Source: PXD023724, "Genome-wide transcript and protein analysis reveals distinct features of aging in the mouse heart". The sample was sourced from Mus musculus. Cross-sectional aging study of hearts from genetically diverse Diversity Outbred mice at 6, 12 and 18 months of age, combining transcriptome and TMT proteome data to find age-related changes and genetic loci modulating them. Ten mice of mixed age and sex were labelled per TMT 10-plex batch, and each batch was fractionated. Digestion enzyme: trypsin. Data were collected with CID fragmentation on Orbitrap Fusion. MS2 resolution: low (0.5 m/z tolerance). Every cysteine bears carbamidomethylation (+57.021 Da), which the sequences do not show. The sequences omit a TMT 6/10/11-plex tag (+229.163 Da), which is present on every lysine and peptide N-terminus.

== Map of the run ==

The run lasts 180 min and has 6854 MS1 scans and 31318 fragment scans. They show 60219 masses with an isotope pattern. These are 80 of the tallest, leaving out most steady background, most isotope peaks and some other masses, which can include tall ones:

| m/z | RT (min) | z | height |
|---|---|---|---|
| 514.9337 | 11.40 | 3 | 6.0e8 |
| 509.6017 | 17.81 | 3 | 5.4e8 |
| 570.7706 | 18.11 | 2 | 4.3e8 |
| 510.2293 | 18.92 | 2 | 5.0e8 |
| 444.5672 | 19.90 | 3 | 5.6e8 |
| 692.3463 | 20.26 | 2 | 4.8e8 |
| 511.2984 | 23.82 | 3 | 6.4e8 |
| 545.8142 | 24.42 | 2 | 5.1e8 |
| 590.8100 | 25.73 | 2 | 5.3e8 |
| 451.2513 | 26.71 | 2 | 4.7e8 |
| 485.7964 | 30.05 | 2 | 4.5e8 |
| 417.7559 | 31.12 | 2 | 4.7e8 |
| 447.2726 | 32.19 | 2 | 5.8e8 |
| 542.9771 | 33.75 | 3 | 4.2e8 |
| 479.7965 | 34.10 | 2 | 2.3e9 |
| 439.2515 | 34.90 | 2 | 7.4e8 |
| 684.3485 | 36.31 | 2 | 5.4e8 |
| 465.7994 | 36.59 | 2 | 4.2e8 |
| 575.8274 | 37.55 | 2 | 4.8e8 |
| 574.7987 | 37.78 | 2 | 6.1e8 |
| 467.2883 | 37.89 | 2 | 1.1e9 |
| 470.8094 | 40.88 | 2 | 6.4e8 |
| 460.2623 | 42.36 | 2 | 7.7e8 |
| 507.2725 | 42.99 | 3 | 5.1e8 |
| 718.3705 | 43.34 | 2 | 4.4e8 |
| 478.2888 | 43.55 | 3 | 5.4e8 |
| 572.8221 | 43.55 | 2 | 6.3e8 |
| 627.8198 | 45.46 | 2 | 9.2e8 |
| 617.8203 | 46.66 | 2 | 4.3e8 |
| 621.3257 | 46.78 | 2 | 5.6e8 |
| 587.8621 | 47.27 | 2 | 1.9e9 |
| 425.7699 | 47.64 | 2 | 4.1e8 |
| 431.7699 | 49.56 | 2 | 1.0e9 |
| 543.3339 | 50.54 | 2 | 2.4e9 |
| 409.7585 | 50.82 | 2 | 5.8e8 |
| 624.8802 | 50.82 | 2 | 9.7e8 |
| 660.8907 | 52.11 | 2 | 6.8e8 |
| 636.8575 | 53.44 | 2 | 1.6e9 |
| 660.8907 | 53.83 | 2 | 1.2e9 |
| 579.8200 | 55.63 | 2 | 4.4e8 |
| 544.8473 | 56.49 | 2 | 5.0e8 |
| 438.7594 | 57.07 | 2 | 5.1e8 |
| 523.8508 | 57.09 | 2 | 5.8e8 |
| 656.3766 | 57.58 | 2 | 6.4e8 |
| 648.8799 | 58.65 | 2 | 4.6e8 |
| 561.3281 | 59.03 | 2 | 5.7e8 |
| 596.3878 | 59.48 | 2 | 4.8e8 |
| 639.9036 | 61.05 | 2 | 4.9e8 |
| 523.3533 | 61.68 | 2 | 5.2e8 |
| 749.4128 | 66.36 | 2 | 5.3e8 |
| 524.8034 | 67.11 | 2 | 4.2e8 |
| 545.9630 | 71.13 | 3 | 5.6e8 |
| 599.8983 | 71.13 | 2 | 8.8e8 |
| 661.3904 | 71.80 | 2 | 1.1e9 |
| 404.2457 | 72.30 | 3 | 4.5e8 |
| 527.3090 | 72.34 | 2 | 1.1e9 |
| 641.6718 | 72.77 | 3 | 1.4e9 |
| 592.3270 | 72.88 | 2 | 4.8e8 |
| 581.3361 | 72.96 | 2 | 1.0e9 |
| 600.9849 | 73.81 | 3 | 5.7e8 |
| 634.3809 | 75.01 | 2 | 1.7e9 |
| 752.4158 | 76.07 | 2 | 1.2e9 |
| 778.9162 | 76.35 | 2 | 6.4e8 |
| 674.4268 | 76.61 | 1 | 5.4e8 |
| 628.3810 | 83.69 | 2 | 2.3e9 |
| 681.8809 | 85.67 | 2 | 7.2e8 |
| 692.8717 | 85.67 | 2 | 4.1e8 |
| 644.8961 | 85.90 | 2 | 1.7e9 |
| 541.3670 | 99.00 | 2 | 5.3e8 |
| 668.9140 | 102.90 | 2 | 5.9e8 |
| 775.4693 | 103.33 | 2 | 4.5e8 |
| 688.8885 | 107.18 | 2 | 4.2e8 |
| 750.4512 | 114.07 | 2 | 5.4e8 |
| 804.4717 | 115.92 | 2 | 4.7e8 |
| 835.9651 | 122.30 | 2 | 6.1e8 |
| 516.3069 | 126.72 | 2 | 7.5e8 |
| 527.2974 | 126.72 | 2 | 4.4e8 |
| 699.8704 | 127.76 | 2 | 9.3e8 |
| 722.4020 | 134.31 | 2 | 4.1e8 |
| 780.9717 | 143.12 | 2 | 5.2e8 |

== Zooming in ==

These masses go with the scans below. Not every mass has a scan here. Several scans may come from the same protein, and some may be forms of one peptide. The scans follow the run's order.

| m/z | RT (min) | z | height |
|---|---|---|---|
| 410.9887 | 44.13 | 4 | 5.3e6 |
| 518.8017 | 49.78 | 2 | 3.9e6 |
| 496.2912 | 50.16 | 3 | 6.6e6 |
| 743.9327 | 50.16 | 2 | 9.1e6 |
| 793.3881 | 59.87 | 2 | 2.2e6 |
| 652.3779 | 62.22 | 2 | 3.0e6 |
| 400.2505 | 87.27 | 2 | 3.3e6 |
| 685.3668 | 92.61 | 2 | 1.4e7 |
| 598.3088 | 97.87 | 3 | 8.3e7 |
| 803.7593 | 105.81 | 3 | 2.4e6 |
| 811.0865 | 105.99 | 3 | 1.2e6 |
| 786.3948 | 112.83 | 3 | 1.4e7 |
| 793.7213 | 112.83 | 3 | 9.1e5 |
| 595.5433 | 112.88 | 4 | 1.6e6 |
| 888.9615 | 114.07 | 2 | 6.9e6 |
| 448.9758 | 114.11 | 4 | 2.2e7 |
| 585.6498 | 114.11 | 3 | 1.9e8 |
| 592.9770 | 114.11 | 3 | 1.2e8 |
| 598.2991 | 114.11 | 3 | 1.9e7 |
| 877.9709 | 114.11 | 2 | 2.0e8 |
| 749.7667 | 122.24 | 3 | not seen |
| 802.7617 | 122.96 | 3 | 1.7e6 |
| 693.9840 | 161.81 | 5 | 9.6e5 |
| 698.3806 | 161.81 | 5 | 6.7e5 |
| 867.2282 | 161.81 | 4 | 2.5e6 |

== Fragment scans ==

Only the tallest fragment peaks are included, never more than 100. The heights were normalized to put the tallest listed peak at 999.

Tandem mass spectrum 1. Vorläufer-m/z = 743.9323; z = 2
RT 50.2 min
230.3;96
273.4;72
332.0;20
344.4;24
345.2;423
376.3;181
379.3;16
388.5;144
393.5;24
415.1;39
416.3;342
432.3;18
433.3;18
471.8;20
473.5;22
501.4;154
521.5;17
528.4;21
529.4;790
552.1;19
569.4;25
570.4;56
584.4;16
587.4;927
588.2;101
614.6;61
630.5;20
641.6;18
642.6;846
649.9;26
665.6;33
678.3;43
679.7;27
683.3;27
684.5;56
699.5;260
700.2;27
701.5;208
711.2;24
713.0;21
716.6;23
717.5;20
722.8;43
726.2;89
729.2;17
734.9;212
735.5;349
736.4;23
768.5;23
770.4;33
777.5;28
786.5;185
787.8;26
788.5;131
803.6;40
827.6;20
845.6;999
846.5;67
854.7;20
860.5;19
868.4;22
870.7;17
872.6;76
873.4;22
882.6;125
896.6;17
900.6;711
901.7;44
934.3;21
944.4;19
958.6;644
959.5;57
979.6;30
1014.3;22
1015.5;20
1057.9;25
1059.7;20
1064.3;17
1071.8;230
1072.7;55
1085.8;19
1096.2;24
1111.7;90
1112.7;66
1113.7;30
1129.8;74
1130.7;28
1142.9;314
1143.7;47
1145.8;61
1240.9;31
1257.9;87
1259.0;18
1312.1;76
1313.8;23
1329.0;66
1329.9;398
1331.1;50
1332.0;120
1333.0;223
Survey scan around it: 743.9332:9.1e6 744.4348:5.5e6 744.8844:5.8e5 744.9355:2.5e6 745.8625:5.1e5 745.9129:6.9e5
Interpreted peaks: b(1) = 345.2, y(1) = 376.3, b(2) = 416.3, a(3) = 501.4, b(3) = 529.4, y(3)-H2O = 569.4, y(3)-NH3 = 570.4, y(3) = 587.4, a(4) = 614.6, b(4) = 642.6, y(4)-NH3 = 684.5, b(5) = 699.5, y(4) = 701.5, precursor-H2O^2+ = 734.9, b(6)-H2O = 768.5, y(5)-H2O = 770.4, b(6) = 786.5, y(5) = 788.5, y(6) = 845.6, y(6) isotope = 846.5, b(7)-H2O = 882.6, b(7) = 900.6, b(7) isotope = 901.7, y(7) = 958.6, y(7) isotope = 959.5, b(8)-H2O = 979.6, y(8) = 1071.8, y(8) isotope = 1072.7, b(9) = 1111.7, b(9) isotope = 1112.7, y(9) = 1142.9
Candidates:
1) DALLGSNPNK (confidence 0.99)

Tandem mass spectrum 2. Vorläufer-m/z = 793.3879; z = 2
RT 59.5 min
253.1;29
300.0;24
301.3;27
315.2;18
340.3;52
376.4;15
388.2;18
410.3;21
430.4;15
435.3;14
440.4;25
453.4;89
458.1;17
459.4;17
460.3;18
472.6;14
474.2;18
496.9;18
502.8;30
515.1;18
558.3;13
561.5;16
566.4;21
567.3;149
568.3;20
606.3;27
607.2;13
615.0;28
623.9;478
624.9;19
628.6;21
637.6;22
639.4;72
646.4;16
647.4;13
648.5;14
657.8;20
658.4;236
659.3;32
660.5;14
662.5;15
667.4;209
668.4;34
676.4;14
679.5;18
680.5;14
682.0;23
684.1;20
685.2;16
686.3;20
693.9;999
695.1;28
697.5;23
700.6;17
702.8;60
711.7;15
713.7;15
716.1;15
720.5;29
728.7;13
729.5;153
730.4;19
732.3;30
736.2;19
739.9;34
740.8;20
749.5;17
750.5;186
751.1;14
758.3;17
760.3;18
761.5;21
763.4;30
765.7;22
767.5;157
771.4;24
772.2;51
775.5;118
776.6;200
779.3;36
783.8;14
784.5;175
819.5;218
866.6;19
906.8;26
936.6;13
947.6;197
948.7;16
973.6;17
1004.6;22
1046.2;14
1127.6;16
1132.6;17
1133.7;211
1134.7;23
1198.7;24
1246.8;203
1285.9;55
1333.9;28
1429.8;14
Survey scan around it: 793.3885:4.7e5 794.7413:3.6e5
Interpreted peaks: y(2) = 253.1, b(1) = 301.3, y(3) = 340.3, y(4) = 453.4, b(4) = 606.3, b(4) isotope = 607.2, y(6) = 639.4, b(5) = 720.5, y(7)-NH3 = 750.5, y(7) = 767.5, precursor-H2O^2+ = 784.5, b(6) = 819.5, b(7) = 947.6, b(7) isotope = 948.7, b(8) = 1004.6, b(9) = 1133.7, b(9) isotope = 1134.7, y(11) = 1198.7, b(10) = 1246.8, b(11) = 1333.9
Candidates:
1) ASAM(+15.99)NVQGELSAY (confidence 0.99)

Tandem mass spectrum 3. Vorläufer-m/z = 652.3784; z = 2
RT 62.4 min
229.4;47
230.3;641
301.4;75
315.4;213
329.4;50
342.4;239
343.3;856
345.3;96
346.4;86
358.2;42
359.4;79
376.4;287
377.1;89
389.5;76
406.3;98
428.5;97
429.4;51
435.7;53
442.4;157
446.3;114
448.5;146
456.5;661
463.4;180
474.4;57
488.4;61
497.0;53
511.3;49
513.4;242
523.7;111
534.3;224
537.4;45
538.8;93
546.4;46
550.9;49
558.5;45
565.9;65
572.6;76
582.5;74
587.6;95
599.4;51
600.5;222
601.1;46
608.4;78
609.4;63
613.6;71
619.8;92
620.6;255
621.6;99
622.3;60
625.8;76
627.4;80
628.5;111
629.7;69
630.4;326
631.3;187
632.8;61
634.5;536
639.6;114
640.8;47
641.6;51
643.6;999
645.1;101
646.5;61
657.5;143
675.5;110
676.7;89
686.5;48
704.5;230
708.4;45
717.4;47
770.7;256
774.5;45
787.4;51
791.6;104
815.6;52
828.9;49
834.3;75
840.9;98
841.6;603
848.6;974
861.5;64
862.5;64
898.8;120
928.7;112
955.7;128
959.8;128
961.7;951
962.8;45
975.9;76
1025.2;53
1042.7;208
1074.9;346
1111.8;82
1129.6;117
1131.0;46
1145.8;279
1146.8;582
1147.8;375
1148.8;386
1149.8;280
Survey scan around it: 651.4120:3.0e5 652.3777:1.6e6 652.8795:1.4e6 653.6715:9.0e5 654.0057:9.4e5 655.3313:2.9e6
Interpreted peaks: a(1) or y(7)-H2O^2+ = 315.4, b(1) = 343.3, y(4) = 406.3, a(2) = 428.5, y(5)-NH3 = 446.3, b(2) = 456.5, y(5) = 463.4, b(3) = 513.4, y(6) = 534.3, a(4) = 572.6, b(4)-H2O = 582.5, b(4) = 600.5, b(5)-H2O = 639.6, b(5)-H2O isotope = 640.8, precursor-H2O^2+ = 643.6, b(5) = 657.5, y(8)-H2O = 686.5, y(8) = 704.5, b(6) = 770.7, y(9)-NH3 = 774.5, y(9) = 791.6, b(7) = 841.6, y(10) = 848.6, b(8) = 898.8, b(9) = 955.7, y(11) = 961.7, y(11) isotope = 962.8, b(10) = 1042.7, b(11)-H2O = 1111.8
Candidates:
1) LLGSGLAGGSSR (confidence 0.99)

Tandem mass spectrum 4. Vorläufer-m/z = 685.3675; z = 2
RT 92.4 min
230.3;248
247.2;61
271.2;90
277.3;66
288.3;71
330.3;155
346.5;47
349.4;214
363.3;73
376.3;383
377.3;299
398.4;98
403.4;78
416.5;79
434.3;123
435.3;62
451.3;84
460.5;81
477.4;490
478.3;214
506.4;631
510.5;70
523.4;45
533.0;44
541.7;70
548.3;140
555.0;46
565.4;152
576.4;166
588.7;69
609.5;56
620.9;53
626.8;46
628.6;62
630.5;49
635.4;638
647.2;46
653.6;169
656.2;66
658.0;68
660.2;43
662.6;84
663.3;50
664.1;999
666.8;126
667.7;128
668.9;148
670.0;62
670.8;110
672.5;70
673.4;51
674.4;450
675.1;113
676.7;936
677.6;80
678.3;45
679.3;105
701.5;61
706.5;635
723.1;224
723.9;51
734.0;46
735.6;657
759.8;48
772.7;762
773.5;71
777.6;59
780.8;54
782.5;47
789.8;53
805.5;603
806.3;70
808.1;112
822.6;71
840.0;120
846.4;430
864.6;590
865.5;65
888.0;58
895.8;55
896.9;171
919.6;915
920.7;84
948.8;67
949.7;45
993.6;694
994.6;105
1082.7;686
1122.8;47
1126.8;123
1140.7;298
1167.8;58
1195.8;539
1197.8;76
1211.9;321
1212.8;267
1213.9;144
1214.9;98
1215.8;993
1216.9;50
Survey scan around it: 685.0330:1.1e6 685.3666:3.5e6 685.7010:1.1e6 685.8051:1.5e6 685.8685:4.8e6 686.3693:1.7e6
Interpreted peaks: y(2)-NH3 = 271.2, y(2) = 288.3, a(1) = 349.4, b(1) = 377.3, y(3)-NH3 = 434.3, y(3) = 451.3, b(2) = 506.4, y(4)-NH3 = 548.3, y(4) = 565.4, b(3) = 635.4, precursor-H2O^2+ = 676.7, b(4) = 706.5, y(6) = 735.6, b(5) = 805.5, b(5) isotope = 806.3, y(7) = 864.6, y(7) isotope = 865.5, b(6) = 919.6, b(6) isotope = 920.7, y(8) = 993.6, y(8) isotope = 994.6, b(7) = 1082.7, a(8) = 1167.8, b(8) = 1195.8
Candidates:
1) FEEAVNYLR (confidence 0.99)

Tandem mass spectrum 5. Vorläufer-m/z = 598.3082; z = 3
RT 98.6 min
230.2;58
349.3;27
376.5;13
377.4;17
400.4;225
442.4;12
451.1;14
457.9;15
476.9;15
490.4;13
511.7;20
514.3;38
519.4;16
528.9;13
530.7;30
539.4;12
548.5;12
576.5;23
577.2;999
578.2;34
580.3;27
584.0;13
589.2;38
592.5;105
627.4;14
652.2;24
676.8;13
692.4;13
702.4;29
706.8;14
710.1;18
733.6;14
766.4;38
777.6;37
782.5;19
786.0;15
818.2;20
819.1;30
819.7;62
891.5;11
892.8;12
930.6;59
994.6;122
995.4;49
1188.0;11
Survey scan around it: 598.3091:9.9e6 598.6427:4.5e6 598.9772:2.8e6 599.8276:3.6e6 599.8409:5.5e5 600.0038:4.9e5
Interpreted peaks: a(1) = 349.3, y(5)^2+ = 400.4, y(7)^2+ = 514.3, b(8)^2+ = 577.2, precursor-H2O^3+ = 592.5, b(4) = 766.4, b(6) = 994.6
Candidates:
1) FM(+15.99)IELDGTENK with a sodium ion in place of a proton (+21.982 Da) (unlocalised) (confidence 0.90)

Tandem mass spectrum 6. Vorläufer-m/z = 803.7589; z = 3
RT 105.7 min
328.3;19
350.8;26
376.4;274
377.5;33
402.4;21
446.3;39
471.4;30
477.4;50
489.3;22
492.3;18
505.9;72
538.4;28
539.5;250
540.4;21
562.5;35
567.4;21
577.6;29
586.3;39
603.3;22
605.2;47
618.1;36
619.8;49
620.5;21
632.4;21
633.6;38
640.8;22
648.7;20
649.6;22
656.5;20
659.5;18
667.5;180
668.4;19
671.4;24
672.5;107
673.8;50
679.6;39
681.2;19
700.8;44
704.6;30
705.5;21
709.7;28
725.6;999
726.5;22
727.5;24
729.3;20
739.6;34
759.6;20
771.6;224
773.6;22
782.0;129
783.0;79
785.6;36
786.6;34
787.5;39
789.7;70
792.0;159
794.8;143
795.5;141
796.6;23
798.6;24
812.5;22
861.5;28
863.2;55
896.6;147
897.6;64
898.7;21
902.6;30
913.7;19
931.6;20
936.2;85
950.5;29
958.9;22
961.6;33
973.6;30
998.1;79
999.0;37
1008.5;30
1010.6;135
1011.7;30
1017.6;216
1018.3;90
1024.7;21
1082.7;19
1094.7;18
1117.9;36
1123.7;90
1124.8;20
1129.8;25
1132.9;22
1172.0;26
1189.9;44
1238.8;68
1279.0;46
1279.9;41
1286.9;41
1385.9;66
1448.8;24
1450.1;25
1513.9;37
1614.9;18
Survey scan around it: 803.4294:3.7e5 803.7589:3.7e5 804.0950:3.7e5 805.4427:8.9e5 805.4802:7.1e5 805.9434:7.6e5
Interpreted peaks: y(1) = 376.4, y(1) isotope = 377.5, b(2) = 446.3, y(2) = 539.5, y(2) isotope = 540.4, b(8)^2+ = 562.5, y(3) = 667.5, y(3) isotope = 668.4, b(4) = 672.5, y(4) = 795.5, y(4) isotope = 796.6, y(5) = 896.6, b(14)^2+ = 936.2, b(7) = 1010.6, b(7) isotope = 1011.7, b(15)^2+ = 1017.6, y(6) = 1024.7, b(8) = 1123.7, b(8) isotope = 1124.8, b(9) = 1238.8, b(10) = 1385.9, b(11) = 1513.9, b(12) = 1614.9
Candidates:
1) SEPEPQILDFQTQQYK (confidence 0.99)

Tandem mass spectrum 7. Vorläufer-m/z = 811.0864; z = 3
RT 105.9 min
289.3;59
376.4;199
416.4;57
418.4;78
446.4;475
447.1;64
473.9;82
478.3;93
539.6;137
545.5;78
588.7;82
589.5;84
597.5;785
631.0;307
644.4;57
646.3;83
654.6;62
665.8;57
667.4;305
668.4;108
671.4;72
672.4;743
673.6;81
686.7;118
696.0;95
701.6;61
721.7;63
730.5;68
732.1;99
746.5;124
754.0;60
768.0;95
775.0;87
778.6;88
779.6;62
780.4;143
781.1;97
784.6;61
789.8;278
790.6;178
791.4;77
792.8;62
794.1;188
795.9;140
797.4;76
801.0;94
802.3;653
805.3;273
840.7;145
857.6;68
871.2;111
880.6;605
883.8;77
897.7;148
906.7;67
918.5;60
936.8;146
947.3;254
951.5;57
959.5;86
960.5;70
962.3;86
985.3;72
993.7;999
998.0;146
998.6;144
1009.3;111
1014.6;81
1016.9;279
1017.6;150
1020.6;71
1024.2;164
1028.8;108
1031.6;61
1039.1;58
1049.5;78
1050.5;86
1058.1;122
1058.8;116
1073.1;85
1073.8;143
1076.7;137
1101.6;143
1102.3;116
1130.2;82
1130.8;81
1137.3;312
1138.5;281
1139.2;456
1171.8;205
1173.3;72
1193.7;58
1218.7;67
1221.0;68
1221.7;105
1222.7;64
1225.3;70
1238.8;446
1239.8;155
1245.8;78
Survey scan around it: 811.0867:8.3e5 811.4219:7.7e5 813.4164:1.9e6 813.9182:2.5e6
Interpreted peaks: -
Candidates: no reliable match

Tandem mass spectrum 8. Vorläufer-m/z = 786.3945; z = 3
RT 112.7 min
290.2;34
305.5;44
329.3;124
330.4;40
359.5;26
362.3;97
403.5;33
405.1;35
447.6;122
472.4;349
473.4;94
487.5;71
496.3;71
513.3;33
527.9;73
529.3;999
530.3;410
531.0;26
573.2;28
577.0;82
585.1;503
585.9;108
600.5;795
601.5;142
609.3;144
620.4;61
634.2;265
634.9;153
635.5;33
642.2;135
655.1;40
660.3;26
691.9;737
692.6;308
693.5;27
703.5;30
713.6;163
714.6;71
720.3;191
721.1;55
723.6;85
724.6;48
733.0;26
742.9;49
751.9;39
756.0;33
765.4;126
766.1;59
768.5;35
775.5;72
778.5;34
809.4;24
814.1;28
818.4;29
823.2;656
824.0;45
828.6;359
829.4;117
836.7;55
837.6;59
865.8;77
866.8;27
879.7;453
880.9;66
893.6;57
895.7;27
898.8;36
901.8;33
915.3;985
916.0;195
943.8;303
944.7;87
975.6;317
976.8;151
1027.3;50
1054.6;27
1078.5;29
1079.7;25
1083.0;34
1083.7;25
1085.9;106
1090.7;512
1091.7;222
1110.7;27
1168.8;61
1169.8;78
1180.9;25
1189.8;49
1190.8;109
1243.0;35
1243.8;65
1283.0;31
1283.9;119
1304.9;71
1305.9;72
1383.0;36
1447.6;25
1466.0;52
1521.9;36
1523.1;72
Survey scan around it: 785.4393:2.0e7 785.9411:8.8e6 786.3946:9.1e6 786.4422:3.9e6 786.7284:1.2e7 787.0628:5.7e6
Interpreted peaks: b(4)^2+ = 362.3, b(6)^2+ = 447.6, y(4) = 472.4, y(4) isotope = 473.4, b(2) = 496.3, y(5) = 529.3, y(5) isotope = 530.3, b(8)^2+ = 585.1, y(6) = 600.5, y(6) isotope = 601.5, b(3) = 609.3, b(9)^2+ = 634.2, b(10)^2+ = 691.9, y(7) = 713.6, y(7) isotope = 714.6, b(4) = 723.6, b(4) isotope = 724.6, y(13)^2+ = 733.0, b(11)^2+ = 765.4, b(12)^2+ = 823.2, y(8) = 828.6, y(8) isotope = 829.4, b(5) = 836.7, b(13)^2+ = 879.7, b(6) = 893.6, b(14)^2+ = 915.3, b(15)^2+ = 943.8, y(9) = 975.6, y(9) isotope = 976.8, y(10) = 1090.7, y(10) isotope = 1091.7, b(8) = 1168.8, y(11) = 1189.8, y(12) = 1304.9, y(12) isotope = 1305.9, y(14) = 1521.9
Candidates:
1) EHINLGCDVDFDIAGPSIR (confidence 0.99)

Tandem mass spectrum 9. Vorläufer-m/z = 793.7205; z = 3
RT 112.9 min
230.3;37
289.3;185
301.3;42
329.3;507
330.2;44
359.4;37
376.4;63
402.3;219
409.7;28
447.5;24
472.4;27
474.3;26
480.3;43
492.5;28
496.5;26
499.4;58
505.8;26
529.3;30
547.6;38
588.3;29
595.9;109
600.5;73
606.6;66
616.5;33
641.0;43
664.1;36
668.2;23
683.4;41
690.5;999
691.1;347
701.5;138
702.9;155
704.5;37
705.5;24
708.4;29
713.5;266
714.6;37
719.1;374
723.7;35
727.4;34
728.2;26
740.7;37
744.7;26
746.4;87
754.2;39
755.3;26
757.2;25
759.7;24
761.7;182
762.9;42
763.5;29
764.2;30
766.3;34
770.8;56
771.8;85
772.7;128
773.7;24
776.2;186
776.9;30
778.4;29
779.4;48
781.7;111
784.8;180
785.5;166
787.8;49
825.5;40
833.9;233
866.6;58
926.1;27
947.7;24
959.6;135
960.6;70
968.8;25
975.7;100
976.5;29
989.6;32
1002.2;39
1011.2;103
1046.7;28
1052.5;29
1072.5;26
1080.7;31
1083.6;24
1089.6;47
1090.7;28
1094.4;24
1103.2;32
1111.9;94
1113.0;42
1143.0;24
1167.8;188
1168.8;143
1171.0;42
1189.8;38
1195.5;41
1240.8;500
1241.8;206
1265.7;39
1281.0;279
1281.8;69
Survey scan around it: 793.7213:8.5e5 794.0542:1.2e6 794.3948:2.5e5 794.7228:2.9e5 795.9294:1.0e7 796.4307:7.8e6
Relative to scan 8, this peptide measures about 21.98 Da heavier. Recurring here: scan 8's b(2), b(4), y(4), y(5), y(6), y(7) and y(9). Shifted by that mass, divided by the ion's charge: that scan's b(10)^2+ to 702.9, b(12)^2+ to 833.9.
Interpreted peaks: b(1) = 359.4, y(4) = 472.4, b(2) = 496.5, y(5) = 529.3, y(6) = 600.5, y(11)^2+ = 606.6, y(12)^2+ = 664.1, b(10)^2+ = 702.9, y(7) = 713.5, y(7) isotope = 714.6, b(4) = 723.7, y(14)^2+ = 772.7, b(12)^2+ = 833.9, y(9) = 975.7, y(9) isotope = 976.5, y(18)^2+ = 1011.2
Candidates:
1) EHINLGCDVDFDIAGPSIR and a sodium ion in place of a proton (+21.982 Da), position not fixed by the fragments (confidence 0.90)

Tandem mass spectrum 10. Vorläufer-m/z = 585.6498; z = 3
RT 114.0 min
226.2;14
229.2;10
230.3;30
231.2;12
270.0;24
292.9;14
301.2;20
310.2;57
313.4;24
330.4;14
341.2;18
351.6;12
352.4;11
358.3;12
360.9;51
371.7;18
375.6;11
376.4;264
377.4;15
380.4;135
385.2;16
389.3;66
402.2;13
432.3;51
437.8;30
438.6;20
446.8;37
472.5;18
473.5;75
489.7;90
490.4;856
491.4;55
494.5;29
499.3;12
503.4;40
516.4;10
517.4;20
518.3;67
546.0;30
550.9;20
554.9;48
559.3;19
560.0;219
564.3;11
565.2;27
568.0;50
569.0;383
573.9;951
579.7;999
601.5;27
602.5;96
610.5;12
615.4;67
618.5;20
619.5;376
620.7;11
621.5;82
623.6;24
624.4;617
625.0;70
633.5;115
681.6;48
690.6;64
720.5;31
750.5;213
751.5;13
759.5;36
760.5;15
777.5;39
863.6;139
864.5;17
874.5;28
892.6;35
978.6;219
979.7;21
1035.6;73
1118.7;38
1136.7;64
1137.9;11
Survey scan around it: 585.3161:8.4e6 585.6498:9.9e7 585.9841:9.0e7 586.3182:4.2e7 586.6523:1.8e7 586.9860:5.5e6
Interpreted peaks: y(4)^2+ = 360.9, y(1) = 376.4, y(5)-H2O^2+ = 380.4, y(5)^2+ = 389.3, b(5)^2+ = 432.3, y(6)^2+ = 446.8, b(6)^2+ = 489.7, y(2) = 490.4, y(2) isotope = 491.4, y(7)^2+ = 503.4, b(7)^2+ = 518.3, b(8)-H2O^2+ = 560.0, y(8)^2+ = 568.0, b(8)^2+ = 569.0, precursor-H2O^3+ = 579.7, y(3)-H2O = 601.5, y(3)-NH3 = 602.5, y(9)-H2O^2+ = 615.4, y(3) = 619.5, b(3) = 621.5, y(9)^2+ = 624.4, b(9)^2+ = 633.5, y(4) = 720.5, b(4) = 750.5, b(4) isotope = 751.5, y(5)-H2O = 759.5, y(5)-H2O isotope = 760.5, y(5) = 777.5, b(5) = 863.6, b(5) isotope = 864.5, y(6)-H2O = 874.5, y(6) = 892.6, b(6) = 978.6, b(6) isotope = 979.7, b(7) = 1035.6, b(8)-H2O = 1118.7, b(8) = 1136.7, b(8) isotope = 1137.9
Candidates:
1) FMIELDGTENK (confidence 0.99)

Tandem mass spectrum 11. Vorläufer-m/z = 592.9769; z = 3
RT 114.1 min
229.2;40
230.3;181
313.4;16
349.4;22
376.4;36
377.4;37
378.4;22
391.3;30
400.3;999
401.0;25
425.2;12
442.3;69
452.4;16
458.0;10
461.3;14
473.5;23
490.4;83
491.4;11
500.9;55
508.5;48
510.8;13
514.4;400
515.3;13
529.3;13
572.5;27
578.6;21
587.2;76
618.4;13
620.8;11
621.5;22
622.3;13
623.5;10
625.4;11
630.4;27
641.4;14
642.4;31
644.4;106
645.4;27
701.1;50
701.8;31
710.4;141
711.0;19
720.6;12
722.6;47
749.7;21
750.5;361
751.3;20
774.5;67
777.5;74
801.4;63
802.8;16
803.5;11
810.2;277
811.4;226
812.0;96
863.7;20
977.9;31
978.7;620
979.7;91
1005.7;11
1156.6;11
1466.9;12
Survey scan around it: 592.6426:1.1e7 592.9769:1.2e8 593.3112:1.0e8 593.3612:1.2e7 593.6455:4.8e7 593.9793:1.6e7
Compared with scan 10, this peptide measures about 21.98 Da heavier. Shared peaks include that scan's b(3), b(4), y(1), y(2) and y(5). Shifted by that mass, divided by the ion's charge: that scan's b(6)^2+ to 500.9, b(9)^2+ to 644.4, y(7)^2+ to 514.4.
Interpreted peaks: a(1) = 349.4, y(1) = 376.4, b(1) = 377.4, y(2) = 490.4, y(2) isotope = 491.4, b(6)^2+ = 500.9, b(2) = 508.5, y(7)^2+ = 514.4, precursor-H2O^3+ = 587.2, b(3) = 621.5, b(9)^2+ = 644.4, y(10)^2+ = 701.1, a(4) = 722.6, b(4) = 750.5, b(4) isotope = 751.3, y(5) = 777.5, y(8) = 1156.6
Candidates:
1) FMIELDGTENK and a sodium ion in place of a proton (+21.982 Da), position not fixed by the fragments (confidence 0.90)

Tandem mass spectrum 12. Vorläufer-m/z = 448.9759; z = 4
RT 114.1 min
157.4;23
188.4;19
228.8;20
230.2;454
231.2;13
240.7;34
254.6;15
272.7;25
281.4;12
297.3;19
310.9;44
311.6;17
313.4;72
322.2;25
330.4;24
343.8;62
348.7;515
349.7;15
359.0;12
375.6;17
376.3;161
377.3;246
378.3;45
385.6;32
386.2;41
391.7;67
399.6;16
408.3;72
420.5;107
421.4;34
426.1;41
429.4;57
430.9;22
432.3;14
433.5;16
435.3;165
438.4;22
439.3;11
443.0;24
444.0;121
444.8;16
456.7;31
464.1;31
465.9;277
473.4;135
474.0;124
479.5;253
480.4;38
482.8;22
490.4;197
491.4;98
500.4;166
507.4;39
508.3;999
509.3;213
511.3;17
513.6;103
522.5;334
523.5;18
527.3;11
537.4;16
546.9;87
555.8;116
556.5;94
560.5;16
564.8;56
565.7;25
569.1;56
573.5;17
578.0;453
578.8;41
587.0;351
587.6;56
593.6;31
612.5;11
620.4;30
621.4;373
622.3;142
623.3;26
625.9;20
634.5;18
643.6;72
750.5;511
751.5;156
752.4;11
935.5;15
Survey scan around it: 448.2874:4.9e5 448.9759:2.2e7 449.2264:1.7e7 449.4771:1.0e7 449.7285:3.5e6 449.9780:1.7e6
Against scan 10, this peptide measures about 37.95 Da heavier. Recurring here: that scan's b(3), b(4), y(1) and y(2). Shifted by that mass, divided by the ion's charge: that scan's y(6)^2+ to 465.9, y(7)^2+ to 522.5, y(8)^2+ to 587.0.
Interpreted peaks: y(1) = 376.3, b(1) = 377.3, b(1) isotope = 378.3, y(6)^2+ = 465.9, y(2)-NH3 = 473.4, y(2) = 490.4, b(2) = 508.3, b(2) isotope = 509.3, y(7)^2+ = 522.5, y(8)-H2O^2+ = 578.0, y(8)^2+ = 587.0, b(3) = 621.4, b(3) isotope = 622.3, b(4) = 750.5, b(4) isotope = 751.5
Candidates:
1) FMIELDGTENK with a calcium ion in place of two protons (+37.947 Da) (unlocalised) (confidence 0.90)

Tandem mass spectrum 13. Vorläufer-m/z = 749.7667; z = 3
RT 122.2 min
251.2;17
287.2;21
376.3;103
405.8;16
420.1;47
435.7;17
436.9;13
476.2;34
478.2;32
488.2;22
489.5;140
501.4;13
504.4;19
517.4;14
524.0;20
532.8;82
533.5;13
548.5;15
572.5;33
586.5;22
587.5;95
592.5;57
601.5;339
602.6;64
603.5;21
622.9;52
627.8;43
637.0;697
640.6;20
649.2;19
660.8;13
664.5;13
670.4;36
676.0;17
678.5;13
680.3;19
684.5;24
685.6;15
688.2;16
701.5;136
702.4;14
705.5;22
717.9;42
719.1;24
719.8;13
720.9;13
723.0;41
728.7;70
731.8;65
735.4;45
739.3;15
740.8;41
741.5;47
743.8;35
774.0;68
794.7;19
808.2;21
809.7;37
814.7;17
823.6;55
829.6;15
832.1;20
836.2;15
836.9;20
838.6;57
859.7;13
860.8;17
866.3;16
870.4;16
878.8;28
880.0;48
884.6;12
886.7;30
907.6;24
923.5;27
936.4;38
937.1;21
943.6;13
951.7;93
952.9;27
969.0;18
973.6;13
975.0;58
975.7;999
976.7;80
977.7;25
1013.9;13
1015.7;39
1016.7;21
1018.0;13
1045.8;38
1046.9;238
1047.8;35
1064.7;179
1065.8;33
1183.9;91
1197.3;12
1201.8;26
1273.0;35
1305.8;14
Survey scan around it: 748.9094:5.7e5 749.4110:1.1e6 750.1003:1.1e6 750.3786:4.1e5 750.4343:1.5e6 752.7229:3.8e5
Interpreted peaks: y(1) = 376.3, y(2) = 489.5, b(7)^2+ = 532.8, b(3) = 586.5, b(8)^2+ = 601.5, b(9)^2+ = 637.0, b(4)-NH3 = 684.5, b(4) = 701.5, b(4) isotope = 702.4, y(10)^2+ = 705.5, b(5) = 838.6, y(5) = 878.8, b(6) = 951.7, y(6) = 975.7, y(6) isotope = 976.7, y(7) = 1046.9, y(7) isotope = 1047.8, b(7) = 1064.7, b(7) isotope = 1065.8, y(8) = 1183.9, b(8) = 1201.8, b(9) = 1273.0
Candidates:
1) LNEDHLLHAPEFIIK (confidence 0.99)

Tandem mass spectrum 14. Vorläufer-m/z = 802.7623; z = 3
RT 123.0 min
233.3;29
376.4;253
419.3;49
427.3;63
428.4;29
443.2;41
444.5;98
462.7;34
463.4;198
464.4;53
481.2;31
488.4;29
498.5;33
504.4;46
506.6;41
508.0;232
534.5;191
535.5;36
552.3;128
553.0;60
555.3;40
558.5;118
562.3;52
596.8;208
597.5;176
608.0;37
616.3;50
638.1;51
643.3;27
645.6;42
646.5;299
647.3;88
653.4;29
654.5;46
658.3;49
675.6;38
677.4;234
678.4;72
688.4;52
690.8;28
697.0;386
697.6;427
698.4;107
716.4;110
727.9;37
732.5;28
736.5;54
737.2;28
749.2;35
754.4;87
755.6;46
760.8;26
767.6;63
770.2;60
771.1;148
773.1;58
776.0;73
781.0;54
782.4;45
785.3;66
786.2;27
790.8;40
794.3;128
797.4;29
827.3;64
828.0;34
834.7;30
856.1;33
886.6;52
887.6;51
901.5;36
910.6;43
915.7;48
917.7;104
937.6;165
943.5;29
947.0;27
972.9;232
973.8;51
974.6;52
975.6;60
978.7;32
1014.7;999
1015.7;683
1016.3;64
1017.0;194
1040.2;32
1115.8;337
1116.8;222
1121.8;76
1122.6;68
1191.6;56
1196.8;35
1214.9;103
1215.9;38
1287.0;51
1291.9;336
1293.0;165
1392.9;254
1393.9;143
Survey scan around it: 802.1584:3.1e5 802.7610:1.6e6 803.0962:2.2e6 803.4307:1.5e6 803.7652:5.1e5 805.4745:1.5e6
Interpreted peaks: y(1) = 376.4, b(7)^2+ = 444.5, y(2) = 463.4, y(2) isotope = 464.4, y(7)^2+ = 508.0, y(3) = 534.5, y(3) isotope = 535.5, y(8)^2+ = 558.5, b(10)^2+ = 596.8, y(9)^2+ = 608.0, b(11)^2+ = 646.5, b(5) = 677.4, b(5) isotope = 678.4, b(12)^2+ = 697.0, y(4) = 697.6, y(5) = 754.4, y(5) isotope = 755.6, y(6) = 917.7, b(17)^2+ = 972.9, b(8) = 974.6, y(7) = 1014.7, y(7) isotope = 1015.7, y(8) = 1115.8, y(8) isotope = 1116.8, b(9) = 1121.8, b(9) isotope = 1122.6, y(9) = 1214.9, y(9) isotope = 1215.9, b(11) = 1291.9, b(11) isotope = 1293.0, b(12) = 1392.9, b(12) isotope = 1393.9
Candidates:
1) GGVSM(+15.99)PLSFAVTPYGYASK (confidence 0.99)

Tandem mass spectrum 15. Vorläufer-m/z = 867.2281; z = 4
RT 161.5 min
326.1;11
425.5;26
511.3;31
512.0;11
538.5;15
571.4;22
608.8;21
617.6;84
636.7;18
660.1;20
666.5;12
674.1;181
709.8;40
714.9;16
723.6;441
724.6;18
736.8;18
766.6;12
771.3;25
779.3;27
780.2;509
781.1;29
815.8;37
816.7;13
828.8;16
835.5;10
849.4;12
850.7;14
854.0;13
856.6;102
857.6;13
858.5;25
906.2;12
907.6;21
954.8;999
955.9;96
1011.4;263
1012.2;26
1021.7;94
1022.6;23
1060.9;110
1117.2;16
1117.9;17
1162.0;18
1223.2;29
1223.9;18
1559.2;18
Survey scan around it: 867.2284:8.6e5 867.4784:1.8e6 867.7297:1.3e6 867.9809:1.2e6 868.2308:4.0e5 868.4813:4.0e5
Interpreted peaks: b(8)^2+ = 511.3, y(15)^3+ = 571.4, b(10)^2+ = 617.6, b(11)^2+ = 674.1, b(12)^2+ = 723.6, b(5) = 779.3, b(13)^2+ = 780.2, y(22)^3+ = 815.8, y(15)^2+ = 856.6, b(7) = 907.6, y(17)^2+ = 954.8, y(18)^2+ = 1011.4, b(8) = 1021.7, b(8) isotope = 1022.6, y(19)^2+ = 1060.9, y(22)^2+ = 1223.2
Candidates:
1) HIADLAGNPDLVLPVPAFNVINGGSHAGNK (confidence 0.90)

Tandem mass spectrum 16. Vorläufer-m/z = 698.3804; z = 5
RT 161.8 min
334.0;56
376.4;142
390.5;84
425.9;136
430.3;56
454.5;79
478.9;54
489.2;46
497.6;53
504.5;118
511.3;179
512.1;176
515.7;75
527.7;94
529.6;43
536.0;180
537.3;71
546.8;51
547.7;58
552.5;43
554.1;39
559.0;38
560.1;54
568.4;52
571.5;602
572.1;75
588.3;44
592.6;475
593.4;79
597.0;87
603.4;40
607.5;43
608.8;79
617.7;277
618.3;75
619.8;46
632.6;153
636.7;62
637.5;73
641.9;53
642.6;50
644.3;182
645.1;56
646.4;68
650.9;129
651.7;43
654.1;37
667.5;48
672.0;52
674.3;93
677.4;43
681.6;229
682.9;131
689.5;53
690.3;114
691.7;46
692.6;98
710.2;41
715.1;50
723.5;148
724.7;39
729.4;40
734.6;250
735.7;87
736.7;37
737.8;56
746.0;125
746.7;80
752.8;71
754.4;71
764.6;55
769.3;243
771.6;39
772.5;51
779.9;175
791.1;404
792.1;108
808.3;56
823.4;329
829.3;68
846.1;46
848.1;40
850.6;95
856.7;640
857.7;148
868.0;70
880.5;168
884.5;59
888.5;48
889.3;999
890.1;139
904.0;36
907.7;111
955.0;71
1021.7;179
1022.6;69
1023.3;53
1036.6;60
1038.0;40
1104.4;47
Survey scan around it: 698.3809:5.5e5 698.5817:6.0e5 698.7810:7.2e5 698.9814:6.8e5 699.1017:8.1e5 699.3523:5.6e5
Interpreted peaks: -
Candidates: not identified

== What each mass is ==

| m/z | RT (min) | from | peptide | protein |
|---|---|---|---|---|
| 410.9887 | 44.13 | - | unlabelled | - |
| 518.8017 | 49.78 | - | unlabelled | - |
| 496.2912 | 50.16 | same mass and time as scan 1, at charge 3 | DALLGSNPNK | Myom1 |
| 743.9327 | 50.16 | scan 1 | DALLGSNPNK | Myom1 |
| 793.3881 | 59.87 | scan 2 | ASAM(+15.99)NVQGELSAY | Myom1 |
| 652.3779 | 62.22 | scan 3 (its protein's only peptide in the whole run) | LLGSGLAGGSSR | Clasp1 (rests on one peptide) |
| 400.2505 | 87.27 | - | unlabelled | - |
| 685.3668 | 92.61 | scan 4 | FEEAVNYLR | Acot2 (or a close relative) |
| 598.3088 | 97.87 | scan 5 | FM(+15.99)IELDGTENK with a sodium ion in place of a proton (+21.982 Da); the site is not settled | Eno3 |
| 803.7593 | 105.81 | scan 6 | SEPEPQILDFQTQQYK | Acox1 |
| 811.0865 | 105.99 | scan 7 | unlabelled | - |
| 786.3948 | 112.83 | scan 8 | EHINLGCDVDFDIAGPSIR | Vdac1 |
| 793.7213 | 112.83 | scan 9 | EHINLGCDVDFDIAGPSIR, carrying a sodium ion in place of a proton (+21.982 Da) at an undetermined site | Vdac1 |
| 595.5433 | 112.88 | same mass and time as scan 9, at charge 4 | EHINLGCDVDFDIAGPSIR with a sodium ion in place of a proton (+21.982 Da); the site is not settled | Vdac1 |
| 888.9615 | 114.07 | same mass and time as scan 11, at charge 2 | FMIELDGTENK with a sodium ion in place of a proton (+21.982 Da) (unlocalised) | Eno3 |
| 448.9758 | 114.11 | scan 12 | FMIELDGTENK, carrying a calcium ion in place of two protons (+37.947 Da) at an undetermined site | Eno3 |
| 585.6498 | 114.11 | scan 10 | FMIELDGTENK | Eno3 |
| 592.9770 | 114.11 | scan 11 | FMIELDGTENK, carrying a sodium ion in place of a proton (+21.982 Da) at an undetermined site | Eno3 |
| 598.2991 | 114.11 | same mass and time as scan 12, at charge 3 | FMIELDGTENK plus a calcium ion in place of two protons (+37.947 Da), site not determined | Eno3 |
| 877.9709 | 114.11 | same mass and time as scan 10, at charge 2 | FMIELDGTENK | Eno3 |
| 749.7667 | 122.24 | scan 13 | LNEDHLLHAPEFIIK | Myom1 |
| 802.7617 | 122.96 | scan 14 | GGVSM(+15.99)PLSFAVTPYGYASK | Myom1 |
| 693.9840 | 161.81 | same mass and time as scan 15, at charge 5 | HIADLAGNPDLVLPVPAFNVINGGSHAGNK | Eno3 |
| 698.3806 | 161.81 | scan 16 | unlabelled | - |
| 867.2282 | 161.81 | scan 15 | HIADLAGNPDLVLPVPAFNVINGGSHAGNK | Eno3 |

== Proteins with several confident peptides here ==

- Scans 1, 2, 13 and 14: 4 peptides of Myomesin-1 (Myom1, Q62234). These scans cover residues 249-263, 333-345, 364-382 and 852-861 of its 1667 residues.
- Scans 5, 10, 11, 12 and 15: 2 peptides of Beta-enolase (Eno3, P21550). These scans cover residues 93-103 and 133-162 of its 434 residues.